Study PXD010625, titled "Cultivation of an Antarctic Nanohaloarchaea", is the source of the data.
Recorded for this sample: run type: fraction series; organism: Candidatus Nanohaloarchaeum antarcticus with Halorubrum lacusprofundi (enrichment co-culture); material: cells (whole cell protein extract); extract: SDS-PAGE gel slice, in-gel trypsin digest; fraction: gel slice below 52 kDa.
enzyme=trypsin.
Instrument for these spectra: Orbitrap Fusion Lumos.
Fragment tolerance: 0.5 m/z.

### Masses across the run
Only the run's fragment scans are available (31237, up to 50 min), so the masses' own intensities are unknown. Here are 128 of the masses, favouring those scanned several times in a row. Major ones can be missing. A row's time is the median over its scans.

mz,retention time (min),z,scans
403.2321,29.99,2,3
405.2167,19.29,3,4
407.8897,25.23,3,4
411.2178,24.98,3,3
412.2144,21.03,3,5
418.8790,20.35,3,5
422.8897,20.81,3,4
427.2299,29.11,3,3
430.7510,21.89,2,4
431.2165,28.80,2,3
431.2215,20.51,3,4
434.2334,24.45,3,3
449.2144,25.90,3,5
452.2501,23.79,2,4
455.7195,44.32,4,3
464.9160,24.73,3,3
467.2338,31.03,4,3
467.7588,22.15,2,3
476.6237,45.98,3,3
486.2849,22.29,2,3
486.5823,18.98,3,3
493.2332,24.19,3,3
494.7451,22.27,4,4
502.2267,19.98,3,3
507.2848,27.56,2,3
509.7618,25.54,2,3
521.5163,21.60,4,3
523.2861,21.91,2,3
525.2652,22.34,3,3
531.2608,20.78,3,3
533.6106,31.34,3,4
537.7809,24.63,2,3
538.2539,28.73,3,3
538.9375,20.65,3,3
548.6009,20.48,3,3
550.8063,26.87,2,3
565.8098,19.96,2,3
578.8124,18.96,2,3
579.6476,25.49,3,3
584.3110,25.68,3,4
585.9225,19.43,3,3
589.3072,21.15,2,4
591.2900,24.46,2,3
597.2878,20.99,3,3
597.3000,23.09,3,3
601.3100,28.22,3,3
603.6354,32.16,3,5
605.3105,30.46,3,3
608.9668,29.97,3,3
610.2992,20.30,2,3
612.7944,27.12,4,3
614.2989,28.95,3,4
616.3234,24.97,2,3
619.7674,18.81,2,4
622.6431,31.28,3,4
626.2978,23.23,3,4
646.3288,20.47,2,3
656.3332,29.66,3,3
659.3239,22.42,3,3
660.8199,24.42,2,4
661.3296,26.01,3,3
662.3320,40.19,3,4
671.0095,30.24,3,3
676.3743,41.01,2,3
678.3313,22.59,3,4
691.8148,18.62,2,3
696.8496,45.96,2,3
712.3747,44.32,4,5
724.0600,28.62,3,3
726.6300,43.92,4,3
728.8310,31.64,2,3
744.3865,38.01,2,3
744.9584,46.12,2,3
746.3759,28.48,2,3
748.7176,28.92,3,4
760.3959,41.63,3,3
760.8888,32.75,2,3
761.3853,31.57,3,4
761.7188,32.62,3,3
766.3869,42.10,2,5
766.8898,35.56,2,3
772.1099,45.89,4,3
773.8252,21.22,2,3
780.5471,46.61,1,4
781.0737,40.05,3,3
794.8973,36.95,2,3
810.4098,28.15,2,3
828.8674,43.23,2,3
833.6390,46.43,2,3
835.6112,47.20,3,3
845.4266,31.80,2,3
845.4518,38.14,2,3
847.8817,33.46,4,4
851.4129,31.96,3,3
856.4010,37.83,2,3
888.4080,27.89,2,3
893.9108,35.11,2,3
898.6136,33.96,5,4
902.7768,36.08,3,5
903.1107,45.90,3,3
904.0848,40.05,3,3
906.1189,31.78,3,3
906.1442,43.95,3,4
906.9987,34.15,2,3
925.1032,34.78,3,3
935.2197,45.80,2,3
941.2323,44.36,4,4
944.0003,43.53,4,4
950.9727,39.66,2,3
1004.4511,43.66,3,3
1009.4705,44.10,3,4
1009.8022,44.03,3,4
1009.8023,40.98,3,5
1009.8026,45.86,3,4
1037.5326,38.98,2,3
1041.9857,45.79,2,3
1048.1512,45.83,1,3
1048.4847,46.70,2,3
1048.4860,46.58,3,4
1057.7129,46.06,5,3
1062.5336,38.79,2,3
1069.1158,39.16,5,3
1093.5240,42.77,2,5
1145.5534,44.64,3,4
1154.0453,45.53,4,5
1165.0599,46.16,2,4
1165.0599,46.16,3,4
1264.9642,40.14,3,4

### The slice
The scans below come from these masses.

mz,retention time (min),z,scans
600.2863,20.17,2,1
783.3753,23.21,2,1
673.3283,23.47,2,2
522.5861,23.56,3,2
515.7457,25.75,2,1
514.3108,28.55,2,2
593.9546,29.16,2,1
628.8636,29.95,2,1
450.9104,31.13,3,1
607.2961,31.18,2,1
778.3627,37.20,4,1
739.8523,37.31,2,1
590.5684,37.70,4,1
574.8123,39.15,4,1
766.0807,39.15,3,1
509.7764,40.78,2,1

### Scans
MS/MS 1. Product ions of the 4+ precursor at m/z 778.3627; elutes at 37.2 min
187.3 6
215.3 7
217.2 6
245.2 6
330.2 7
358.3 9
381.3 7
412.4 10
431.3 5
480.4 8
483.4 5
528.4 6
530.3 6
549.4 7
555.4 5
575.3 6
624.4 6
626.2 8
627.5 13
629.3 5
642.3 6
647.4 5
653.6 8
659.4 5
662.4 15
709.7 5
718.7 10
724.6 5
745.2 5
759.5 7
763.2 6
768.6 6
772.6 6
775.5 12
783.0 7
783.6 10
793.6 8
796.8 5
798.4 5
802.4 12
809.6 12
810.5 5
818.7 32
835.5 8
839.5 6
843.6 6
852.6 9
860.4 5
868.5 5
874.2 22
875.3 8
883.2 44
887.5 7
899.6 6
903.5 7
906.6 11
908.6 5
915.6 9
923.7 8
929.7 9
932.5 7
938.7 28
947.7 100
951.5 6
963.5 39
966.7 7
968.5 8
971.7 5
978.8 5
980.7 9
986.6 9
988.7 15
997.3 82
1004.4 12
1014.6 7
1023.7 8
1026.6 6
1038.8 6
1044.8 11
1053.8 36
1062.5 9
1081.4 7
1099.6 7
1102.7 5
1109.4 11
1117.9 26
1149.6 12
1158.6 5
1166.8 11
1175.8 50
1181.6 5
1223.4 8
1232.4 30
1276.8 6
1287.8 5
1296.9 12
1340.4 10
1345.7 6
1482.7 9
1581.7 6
Suggested sequence: VDDTSELDELVEEAEEVRSEASQHHQK picked at isotope +1 [0.99]
Interpreted peaks: 412.4: y3; 549.4: y4; 835.5: y7; 718.7: y12(2+); 783.0: y13(2+); 818.7: y14(2+); 883.2: y15(2+); 947.7: y16(2+); 997.3: y17(2+); 1053.8: y18(2+); 1175.8: y20(2+); 1232.4: y21(2+); 1296.9: y22(2+); 1340.4: y23(2+); 215.3: b2; 330.2: b3; 431.3: b4; 647.4: b6; 1004.4: b9; 1345.7: b12; 809.6: y14-H2O(2+); 874.2: y15-H2O(2+); 938.7: y16-H2O(2+); 1044.8: y18-H2O(2+); 1109.4: y19-H2O(2+); 1166.8: y20-H2O(2+); 629.3: b6-H2O; 986.6: b9-H2O; 1099.6: b10-H2O; 187.3: a2; 988.7: b26(3+) or y17-NH3(2+)

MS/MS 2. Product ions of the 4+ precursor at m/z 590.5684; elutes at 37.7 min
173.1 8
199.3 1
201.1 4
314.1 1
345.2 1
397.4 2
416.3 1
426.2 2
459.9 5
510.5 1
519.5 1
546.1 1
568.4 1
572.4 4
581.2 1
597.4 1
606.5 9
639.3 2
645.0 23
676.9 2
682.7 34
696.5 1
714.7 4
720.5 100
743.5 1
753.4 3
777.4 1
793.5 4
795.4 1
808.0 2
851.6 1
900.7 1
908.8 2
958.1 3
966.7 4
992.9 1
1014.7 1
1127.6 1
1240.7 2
Suggested sequence: TVLLDNAEAIREDFQQALRR picked at isotope +1 [0.99]
Interpreted peaks: 459.9: y7(2+); 606.5: y15(3+); 966.7: y16(2+); 645.0: y16(3+); 682.7: y17(3+); 201.1: b2; 173.1: a2; 720.5: y18(3+) or b13(2+)

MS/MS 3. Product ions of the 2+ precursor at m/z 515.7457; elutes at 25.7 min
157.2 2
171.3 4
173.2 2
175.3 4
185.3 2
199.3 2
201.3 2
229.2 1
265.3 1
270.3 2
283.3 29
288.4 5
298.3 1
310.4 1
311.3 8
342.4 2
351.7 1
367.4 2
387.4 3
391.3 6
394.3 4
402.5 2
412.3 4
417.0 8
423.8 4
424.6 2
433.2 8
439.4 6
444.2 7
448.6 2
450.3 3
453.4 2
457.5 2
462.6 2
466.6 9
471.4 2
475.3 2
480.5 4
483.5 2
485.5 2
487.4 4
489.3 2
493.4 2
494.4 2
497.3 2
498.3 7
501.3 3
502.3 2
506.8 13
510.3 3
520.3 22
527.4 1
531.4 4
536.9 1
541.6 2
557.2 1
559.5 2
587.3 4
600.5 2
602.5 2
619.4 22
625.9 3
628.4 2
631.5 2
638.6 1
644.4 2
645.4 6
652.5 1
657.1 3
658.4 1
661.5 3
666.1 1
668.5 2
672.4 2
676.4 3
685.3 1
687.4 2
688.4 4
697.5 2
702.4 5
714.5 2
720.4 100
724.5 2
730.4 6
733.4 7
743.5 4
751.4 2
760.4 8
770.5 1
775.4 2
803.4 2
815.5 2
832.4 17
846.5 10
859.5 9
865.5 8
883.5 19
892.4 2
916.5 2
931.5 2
Suggested sequence: FYTVESER [0.95]
Interpreted peaks: 175.3: y1; 391.3: y3; 520.3: y4; 619.4: y5; 720.4: y6; 883.5: y7; 311.3: b2; 412.3: b3; 157.2: y1-H2O; 702.4: y6-H2O; 865.5: y7-H2O; 433.2: y7-H2O(2+); 394.3: b3-H2O; 283.3: a2; 506.8: precursor-H2O(2+)

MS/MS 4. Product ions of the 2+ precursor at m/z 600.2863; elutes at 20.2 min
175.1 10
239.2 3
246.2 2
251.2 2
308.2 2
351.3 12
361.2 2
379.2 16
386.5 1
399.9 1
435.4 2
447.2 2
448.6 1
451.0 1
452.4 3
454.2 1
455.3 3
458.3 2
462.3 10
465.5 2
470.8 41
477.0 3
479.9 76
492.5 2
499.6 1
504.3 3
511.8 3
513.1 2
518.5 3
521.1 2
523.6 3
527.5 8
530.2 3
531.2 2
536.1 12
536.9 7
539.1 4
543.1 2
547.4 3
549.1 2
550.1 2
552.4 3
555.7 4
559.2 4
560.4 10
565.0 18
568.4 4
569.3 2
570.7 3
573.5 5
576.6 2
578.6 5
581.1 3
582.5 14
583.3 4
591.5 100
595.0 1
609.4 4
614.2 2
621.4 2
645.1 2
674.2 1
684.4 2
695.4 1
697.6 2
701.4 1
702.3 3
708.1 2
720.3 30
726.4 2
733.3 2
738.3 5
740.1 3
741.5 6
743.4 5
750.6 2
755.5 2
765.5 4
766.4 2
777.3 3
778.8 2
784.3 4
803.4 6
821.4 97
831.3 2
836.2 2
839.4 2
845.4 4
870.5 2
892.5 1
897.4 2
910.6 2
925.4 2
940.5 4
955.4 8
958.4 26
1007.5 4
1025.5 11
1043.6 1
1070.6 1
Suggested sequence: AGLHTEETADR [0.99]
Interpreted peaks: 175.1: y1; 462.3: y4; 720.3: y6; 821.4: y7; 958.4: y8; 479.9: y8(2+); 565.0: y10(2+); 379.2: b4; 609.4: b6; 738.3: b7; 910.6: b9; 1025.5: b10; 702.3: y6-H2O; 803.4: y7-H2O; 940.5: y8-H2O; 470.8: y8-H2O(2+); 527.5: y9-H2O(2+); 1007.5: b10-H2O; 351.3: a4; 591.5: precursor-H2O(2+)

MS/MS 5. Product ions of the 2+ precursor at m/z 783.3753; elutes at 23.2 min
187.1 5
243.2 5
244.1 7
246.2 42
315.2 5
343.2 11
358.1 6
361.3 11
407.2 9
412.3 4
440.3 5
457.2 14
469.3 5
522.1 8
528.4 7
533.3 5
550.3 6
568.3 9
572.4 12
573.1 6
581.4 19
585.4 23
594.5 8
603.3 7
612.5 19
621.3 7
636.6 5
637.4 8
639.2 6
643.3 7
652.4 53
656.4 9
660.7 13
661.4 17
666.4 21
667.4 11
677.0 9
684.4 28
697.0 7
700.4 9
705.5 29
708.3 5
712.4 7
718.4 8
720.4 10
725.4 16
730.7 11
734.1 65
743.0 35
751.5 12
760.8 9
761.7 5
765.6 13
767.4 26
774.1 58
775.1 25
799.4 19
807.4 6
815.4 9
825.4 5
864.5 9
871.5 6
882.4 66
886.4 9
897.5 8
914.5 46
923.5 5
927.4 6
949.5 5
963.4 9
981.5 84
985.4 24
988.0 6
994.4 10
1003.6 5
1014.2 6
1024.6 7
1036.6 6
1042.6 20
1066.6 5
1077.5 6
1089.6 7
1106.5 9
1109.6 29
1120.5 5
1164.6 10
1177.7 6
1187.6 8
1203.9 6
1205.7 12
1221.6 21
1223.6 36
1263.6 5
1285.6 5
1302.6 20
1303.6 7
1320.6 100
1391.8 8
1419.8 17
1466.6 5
Suggested sequence: VGGENKVDDAGYDVK [0.99]
Interpreted peaks: 246.2: y2; 361.3: y3; 581.4: y5; 652.4: y6; 767.4: y7; 882.4: y8; 981.5: y9; 1109.6: y10; 1223.6: y11; 612.5: y11(2+); 677.0: y12(2+); 705.5: y13(2+); 1466.6: y14; 734.1: y14(2+); 343.2: b4; 457.2: b5; 585.4: b6; 684.4: b7; 799.4: b8; 914.5: b9; 985.4: b10; 1042.6: b11; 1205.7: b12; 1320.6: b13; 1419.8: b14; 440.3: b5-NH3; 568.3: b6-NH3; 666.4: b7-H2O; 897.5: b9-NH3; 1024.6: b11-H2O; 1187.6: b12-H2O; 1302.6: b13-H2O; 315.2: a4; 656.4: a7; 886.4: a9; 1391.8: y13-H2O or a14; 774.1: precursor-H2O(2+)

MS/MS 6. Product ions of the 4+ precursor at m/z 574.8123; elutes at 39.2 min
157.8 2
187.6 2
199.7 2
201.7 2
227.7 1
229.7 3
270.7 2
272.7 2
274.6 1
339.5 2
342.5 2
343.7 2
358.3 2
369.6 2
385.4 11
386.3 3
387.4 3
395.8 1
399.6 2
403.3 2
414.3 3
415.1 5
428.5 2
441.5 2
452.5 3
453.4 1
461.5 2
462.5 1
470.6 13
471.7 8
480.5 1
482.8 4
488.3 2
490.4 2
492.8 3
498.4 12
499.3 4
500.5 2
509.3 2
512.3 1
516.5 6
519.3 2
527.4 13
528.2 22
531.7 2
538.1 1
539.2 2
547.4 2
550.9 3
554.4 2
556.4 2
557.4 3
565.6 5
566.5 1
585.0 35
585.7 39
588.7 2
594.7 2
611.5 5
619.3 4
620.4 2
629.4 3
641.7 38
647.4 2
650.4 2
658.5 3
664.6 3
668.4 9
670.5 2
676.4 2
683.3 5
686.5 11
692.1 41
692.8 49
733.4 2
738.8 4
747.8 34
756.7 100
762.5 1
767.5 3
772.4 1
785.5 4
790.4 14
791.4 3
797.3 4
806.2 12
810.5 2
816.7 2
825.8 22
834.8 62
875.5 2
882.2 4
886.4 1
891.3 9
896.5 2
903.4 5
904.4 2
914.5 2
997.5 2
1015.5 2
Suggested sequence: ESADLLGVETLDLLYVHRPR [0.99]
Interpreted peaks: 428.5: y3; 565.6: y4; 664.6: y5; 527.4: y8(2+); 585.0: y9(2+); 641.7: y10(2+); 692.1: y11(2+); 756.7: y12(2+); 806.2: y13(2+); 834.8: y14(2+); 891.3: y15(2+); 516.5: b5; 629.4: b6; 686.5: b7; 785.5: b8; 747.8: y12-H2O(2+); 825.8: y14-H2O(2+); 385.4: b4-H2O; 498.4: b5-H2O; 611.5: b6-H2O; 668.4: b7-H2O; 386.3: b4-H2O 13C; 499.3: b5-H2O 13C; 566.5: y4 13C

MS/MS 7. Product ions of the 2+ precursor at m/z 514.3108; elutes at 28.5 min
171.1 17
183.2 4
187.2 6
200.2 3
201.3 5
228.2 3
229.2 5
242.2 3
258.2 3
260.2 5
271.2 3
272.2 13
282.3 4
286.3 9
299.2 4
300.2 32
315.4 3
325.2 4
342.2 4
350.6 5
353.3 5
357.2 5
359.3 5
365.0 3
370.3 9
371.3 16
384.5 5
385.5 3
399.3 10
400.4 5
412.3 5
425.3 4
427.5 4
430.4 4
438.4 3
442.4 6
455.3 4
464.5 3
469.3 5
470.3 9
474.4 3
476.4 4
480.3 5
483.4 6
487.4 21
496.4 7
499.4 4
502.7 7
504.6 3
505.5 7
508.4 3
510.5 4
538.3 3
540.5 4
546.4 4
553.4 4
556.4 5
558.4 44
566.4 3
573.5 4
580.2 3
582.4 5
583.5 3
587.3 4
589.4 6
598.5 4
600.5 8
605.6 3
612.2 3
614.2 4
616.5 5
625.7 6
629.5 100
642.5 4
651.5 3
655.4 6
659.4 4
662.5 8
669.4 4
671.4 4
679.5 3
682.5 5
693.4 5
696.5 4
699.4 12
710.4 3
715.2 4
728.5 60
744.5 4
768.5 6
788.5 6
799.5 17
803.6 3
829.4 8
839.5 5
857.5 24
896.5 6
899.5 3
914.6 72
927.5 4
Suggested sequence: LGEVAAGAVIK [0.99]
Interpreted peaks: 260.2: y2; 359.3: y3; 430.4: y4; 487.4: y5; 558.4: y6; 629.5: y7; 728.5: y8; 857.5: y9; 914.6: y10; 171.1: b2; 300.2: b3; 399.3: b4; 470.3: b5; 669.4: b8; 768.5: b9; 242.2: y2-H2O; 412.3: y4-H2O; 896.5: y10-H2O; 651.5: b8-H2O; 272.2: a3; 371.3: a4

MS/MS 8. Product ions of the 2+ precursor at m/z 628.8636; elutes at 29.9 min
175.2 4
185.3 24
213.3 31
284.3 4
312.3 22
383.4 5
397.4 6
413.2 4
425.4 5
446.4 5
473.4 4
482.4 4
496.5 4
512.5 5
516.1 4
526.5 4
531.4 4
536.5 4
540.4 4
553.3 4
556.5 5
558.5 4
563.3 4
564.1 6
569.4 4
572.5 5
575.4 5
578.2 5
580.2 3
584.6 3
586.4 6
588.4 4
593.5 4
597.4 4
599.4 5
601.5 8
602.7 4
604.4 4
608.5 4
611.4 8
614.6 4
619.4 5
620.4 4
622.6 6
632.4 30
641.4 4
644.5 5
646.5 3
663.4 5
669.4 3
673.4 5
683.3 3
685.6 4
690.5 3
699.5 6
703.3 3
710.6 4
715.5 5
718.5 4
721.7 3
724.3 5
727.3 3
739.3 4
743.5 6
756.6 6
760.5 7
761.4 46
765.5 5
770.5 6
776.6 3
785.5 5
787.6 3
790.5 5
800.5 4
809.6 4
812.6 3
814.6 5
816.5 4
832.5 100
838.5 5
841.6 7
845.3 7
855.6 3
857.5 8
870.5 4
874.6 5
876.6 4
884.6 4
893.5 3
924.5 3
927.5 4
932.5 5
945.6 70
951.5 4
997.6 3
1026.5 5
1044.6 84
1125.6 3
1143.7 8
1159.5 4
Suggested sequence: IVVIAEGETAVR [0.99]
Interpreted peaks: 175.2: y1; 446.4: y4; 575.4: y5; 632.4: y6; 761.4: y7; 832.5: y8; 945.6: y9; 1044.6: y10; 1143.7: y11; 213.3: b2; 312.3: b3; 425.4: b4; 496.5: b5; 927.5: y9-H2O; 185.3: a2; 284.3: a3; 397.4: a4

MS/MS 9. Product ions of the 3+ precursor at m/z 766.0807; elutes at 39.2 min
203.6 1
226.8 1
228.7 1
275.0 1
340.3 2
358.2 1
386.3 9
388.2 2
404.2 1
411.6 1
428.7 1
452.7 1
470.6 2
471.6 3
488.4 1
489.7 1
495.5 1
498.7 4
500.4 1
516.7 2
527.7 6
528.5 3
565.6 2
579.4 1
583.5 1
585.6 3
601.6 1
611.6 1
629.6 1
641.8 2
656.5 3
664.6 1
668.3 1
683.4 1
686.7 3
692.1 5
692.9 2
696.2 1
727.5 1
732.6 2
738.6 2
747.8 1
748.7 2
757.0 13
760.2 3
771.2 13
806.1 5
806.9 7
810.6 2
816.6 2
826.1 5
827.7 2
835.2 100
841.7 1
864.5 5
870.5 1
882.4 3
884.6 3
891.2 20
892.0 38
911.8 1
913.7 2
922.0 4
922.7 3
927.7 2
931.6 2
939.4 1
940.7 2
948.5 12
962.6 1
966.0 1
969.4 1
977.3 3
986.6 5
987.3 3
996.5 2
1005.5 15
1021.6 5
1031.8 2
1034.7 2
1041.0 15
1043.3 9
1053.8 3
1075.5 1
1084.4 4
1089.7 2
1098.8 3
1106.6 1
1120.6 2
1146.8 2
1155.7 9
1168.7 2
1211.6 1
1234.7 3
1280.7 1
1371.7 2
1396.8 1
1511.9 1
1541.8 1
The same neutral mass as scan 6, in a different charge state and at about the same time. Shared peaks include scan 6's y11(2+), y13(2+) and y15(2+).
Suggested sequence: ESADLLGVETLDLLYVHRPR [0.99]
Interpreted peaks: 1053.8: y8; 692.1: y11(2+); 806.1: y13(2+); 891.2: y15(2+); 1005.5: y17(2+); 1041.0: y18(2+); 1084.4: y19(2+); 760.2: precursor-H2O(3+)

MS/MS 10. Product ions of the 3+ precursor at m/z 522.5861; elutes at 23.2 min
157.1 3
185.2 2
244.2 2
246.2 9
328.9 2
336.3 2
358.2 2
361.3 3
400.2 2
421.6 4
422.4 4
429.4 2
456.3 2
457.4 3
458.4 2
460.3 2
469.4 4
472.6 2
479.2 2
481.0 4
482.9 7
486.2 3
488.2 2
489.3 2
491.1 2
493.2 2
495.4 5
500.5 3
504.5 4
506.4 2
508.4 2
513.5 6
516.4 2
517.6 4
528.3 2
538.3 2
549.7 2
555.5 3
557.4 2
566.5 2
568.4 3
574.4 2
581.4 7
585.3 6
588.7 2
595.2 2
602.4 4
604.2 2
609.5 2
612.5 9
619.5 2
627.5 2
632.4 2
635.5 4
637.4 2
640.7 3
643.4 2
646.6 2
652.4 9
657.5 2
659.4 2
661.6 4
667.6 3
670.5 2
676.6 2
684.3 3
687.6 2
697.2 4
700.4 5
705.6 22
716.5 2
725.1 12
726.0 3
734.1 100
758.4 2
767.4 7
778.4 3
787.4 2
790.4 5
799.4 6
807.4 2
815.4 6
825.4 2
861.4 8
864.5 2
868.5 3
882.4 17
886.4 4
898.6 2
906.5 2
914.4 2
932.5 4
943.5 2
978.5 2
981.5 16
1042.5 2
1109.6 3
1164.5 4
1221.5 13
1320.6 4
Same neutral mass as scan 5, at another charge and at about the same time. The peaks in common include that scan's y6, y7, y8, y9, y10, y11(2+), y13(2+) and y14(2+).
Suggested sequence: VGGENKVDDAGYDVK [0.99]
Interpreted peaks: 246.2: y2; 361.3: y3; 581.4: y5; 652.4: y6; 767.4: y7; 882.4: y8; 981.5: y9; 1109.6: y10; 555.5: y10(2+); 612.5: y11(2+); 705.6: y13(2+); 734.1: y14(2+); 157.1: b2; 585.3: b6; 684.3: b7; 799.4: b8; 914.4: b9; 1042.5: b11; 1320.6: b13; 725.1: y14-H2O(2+); 568.4: b6-NH3; 557.4: a6

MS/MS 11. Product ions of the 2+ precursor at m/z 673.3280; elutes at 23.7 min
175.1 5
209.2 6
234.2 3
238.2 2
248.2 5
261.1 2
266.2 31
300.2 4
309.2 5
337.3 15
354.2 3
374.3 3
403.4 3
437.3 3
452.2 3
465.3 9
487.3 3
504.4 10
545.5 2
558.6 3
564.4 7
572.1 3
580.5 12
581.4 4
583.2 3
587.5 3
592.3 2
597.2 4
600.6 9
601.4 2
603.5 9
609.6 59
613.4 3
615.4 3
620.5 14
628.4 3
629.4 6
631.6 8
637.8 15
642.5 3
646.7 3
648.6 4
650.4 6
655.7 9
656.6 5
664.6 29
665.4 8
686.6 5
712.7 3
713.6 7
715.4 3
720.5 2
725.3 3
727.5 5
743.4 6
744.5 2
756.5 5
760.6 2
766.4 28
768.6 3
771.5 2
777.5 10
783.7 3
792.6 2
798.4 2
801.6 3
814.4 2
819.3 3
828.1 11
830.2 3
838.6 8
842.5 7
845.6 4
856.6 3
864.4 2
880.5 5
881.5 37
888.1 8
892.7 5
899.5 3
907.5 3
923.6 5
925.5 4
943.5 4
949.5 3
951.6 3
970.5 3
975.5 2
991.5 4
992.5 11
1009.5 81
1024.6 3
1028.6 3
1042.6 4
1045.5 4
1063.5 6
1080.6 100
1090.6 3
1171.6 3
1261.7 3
Suggested sequence: AGHAQDYVTVER [0.99]
Interpreted peaks: 175.1: y1; 403.4: y3; 504.4: y4; 603.5: y5; 766.4: y6; 881.5: y7; 1009.5: y8; 1080.6: y9; 609.6: y10(2+); 637.8: y11(2+); 266.2: b3; 337.3: b4; 465.3: b5; 580.5: b6; 743.4: b7; 842.5: b8; 943.5: b9; 1042.6: b10; 1171.6: b11; 487.3: y4-NH3; 992.5: y8-NH3; 600.6: y10-H2O(2+); 248.2: b3-H2O; 725.3: b7-H2O; 925.5: b9-H2O; 1024.6: b10-H2O; 238.2: a3; 309.2: a4; 437.3: a5; 715.4: a7; 664.6: precursor-H2O(2+); 581.4: b6 13C; 744.5: b7 13C

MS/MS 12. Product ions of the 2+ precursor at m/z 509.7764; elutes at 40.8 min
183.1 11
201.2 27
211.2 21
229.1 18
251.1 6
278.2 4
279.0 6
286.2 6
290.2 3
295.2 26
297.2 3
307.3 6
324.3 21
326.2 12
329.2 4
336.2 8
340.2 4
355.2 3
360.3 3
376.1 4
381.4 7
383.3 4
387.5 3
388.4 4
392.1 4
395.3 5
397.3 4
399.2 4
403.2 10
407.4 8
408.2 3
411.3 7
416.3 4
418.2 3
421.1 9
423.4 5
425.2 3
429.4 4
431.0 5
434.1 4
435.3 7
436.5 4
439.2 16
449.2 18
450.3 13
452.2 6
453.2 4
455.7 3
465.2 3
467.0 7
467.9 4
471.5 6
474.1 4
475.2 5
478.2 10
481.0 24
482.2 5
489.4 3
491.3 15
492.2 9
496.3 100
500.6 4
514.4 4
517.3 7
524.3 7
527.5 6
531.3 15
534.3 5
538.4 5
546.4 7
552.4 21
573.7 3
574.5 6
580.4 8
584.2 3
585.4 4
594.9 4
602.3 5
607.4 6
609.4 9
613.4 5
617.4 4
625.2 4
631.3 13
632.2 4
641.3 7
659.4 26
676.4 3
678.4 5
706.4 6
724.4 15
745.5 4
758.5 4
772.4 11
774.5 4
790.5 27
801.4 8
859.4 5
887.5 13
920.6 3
Suggested sequence: VEPLLGDYL [0.99]
Interpreted peaks: 295.2: y2; 580.4: y5; 790.5: y7; 229.1: b2; 326.2: b3; 439.2: b4; 552.4: b5; 609.4: b6; 724.4: b7; 887.5: b8; 449.2: y4-H2O; 772.4: y7-H2O; 211.2: b2-H2O; 706.4: b7-H2O; 201.2: a2

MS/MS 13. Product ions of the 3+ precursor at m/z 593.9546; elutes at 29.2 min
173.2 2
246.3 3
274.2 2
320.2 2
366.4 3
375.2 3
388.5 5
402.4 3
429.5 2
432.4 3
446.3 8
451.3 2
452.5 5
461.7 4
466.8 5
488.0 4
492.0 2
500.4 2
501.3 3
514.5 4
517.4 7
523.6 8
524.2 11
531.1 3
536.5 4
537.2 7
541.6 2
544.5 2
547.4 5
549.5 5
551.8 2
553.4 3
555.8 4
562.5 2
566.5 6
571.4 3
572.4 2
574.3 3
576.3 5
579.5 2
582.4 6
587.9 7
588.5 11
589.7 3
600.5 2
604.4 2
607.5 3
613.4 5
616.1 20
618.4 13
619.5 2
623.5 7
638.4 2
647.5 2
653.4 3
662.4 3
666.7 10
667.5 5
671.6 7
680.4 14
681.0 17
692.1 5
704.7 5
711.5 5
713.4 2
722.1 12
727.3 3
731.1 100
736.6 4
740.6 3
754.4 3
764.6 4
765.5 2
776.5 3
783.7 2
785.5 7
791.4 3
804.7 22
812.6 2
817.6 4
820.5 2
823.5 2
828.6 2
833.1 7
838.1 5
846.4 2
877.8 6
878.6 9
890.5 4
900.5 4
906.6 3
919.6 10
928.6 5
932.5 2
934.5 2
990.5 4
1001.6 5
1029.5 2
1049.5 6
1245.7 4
Suggested sequence: DGFTEVREDIADREK [0.99]
Interpreted peaks: 432.4: y3; 547.4: y4; 618.4: y5; 846.4: y7; 616.1: y10(2+); 680.4: y11(2+); 731.1: y12(2+); 804.7: y13(2+); 173.2: b2; 320.2: b3; 934.5: b8; 1049.5: b9; 713.4: y6-H2O; 722.1: y12-H2O(2+); 666.7: b12-NH3(2+); 619.5: y5 13C

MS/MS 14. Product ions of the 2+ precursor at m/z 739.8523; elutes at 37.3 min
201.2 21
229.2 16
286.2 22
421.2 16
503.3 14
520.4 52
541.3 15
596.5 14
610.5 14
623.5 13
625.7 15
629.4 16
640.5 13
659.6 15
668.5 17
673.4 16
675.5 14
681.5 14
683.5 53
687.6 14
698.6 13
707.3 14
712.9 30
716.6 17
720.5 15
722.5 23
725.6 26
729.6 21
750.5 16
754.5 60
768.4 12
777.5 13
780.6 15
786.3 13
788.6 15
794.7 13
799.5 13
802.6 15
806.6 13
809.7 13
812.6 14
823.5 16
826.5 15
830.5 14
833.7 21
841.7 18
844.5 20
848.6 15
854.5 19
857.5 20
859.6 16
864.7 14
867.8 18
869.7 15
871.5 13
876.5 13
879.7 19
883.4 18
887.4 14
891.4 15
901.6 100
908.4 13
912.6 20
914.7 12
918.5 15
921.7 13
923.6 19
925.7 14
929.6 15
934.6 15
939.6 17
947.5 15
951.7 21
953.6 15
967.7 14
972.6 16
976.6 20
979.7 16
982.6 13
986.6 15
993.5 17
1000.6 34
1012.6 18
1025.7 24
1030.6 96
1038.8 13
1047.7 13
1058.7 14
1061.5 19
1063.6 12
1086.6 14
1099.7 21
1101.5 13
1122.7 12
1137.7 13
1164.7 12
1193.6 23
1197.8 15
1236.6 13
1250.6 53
Suggested sequence: DLGYEFAYPTFR [0.95]
Interpreted peaks: 520.4: y4; 683.5: y5; 754.5: y6; 901.6: y7; 1030.6: y8; 1193.6: y9; 1250.6: y10; 229.2: b2; 286.2: b3; 503.3: y4-NH3; 1012.6: y8-H2O; 201.2: a2

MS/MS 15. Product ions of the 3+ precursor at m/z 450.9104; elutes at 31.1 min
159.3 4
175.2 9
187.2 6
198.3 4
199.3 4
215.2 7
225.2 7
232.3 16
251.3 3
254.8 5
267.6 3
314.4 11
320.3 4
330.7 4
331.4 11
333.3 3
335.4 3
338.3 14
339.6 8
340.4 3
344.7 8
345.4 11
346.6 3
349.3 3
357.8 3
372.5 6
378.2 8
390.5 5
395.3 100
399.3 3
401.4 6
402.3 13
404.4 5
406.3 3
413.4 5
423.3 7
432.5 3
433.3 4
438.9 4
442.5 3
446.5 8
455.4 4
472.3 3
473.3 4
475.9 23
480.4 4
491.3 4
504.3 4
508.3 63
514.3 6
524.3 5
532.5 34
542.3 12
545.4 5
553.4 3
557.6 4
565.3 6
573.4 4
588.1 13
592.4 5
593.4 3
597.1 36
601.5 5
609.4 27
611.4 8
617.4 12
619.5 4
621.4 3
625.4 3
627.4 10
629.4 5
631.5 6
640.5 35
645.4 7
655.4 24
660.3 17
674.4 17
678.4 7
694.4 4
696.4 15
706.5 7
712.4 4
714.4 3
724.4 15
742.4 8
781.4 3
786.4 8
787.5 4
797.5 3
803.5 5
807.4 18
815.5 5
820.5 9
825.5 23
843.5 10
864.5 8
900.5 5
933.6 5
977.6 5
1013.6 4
Suggested sequence: ISHLGFSTLYGR [0.99]
Interpreted peaks: 175.2: y1; 232.3: y2; 395.3: y3; 609.4: y5; 696.4: y6; 900.5: y8; 1013.6: y9; 338.3: b3; 655.4: b6; 742.4: b7; 433.3: b4-H2O; 724.4: b7-H2O; 508.3: y4 or b5; 825.5: b8-H2O or y7-H2O; 843.5: y7 or b8

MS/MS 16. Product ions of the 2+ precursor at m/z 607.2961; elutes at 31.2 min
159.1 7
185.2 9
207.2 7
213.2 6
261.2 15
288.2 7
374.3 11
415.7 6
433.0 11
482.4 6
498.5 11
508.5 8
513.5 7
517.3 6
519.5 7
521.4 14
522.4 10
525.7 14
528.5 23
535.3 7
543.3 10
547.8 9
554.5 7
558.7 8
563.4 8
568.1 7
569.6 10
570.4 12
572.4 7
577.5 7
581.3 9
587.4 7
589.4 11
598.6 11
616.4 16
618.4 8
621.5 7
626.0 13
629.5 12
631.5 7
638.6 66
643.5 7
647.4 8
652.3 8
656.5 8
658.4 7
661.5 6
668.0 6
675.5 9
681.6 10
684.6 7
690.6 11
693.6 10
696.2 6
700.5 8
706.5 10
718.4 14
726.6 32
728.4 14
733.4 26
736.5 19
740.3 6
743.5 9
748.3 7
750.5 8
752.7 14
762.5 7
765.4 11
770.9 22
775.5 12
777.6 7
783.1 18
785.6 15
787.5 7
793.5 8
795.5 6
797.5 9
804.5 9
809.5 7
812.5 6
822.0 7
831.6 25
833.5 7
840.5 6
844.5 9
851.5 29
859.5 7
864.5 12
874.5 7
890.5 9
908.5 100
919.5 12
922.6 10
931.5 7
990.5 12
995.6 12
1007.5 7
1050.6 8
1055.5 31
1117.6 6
Suggested sequence: ASFGDQSFLGGK [0.90]
Interpreted peaks: 261.2: y3; 374.3: y4; 521.4: y5; 736.5: y7; 851.5: y8; 908.5: y9; 1055.5: y10; 528.5: y10(2+); 159.1: b2; 840.5: b8; 718.4: y7-H2O; 833.5: y8-H2O; 890.5: y9-H2O; 288.2: b3-H2O; 589.4: b6-NH3; 1050.6: b11-NH3; 598.6: precursor-H2O(2+)

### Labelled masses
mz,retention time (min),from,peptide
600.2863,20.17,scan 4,AGLHTEETADR
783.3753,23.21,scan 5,VGGENKVDDAGYDVK
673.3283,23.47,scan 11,AGHAQDYVTVER
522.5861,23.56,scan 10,VGGENKVDDAGYDVK
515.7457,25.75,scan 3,FYTVESER
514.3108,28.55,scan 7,LGEVAAGAVIK
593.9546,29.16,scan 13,DGFTEVREDIADREK
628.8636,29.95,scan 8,IVVIAEGETAVR
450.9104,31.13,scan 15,ISHLGFSTLYGR
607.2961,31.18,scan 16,ASFGDQSFLGGK
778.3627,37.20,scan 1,VDDTSELDELVEEAEEVRSEASQHHQK picked at isotope +1
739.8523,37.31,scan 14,DLGYEFAYPTFR
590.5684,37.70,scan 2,TVLLDNAEAIREDFQQALRR picked at isotope +1
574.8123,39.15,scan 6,ESADLLGVETLDLLYVHRPR
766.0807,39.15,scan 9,ESADLLGVETLDLLYVHRPR
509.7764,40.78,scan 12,VEPLLGDYL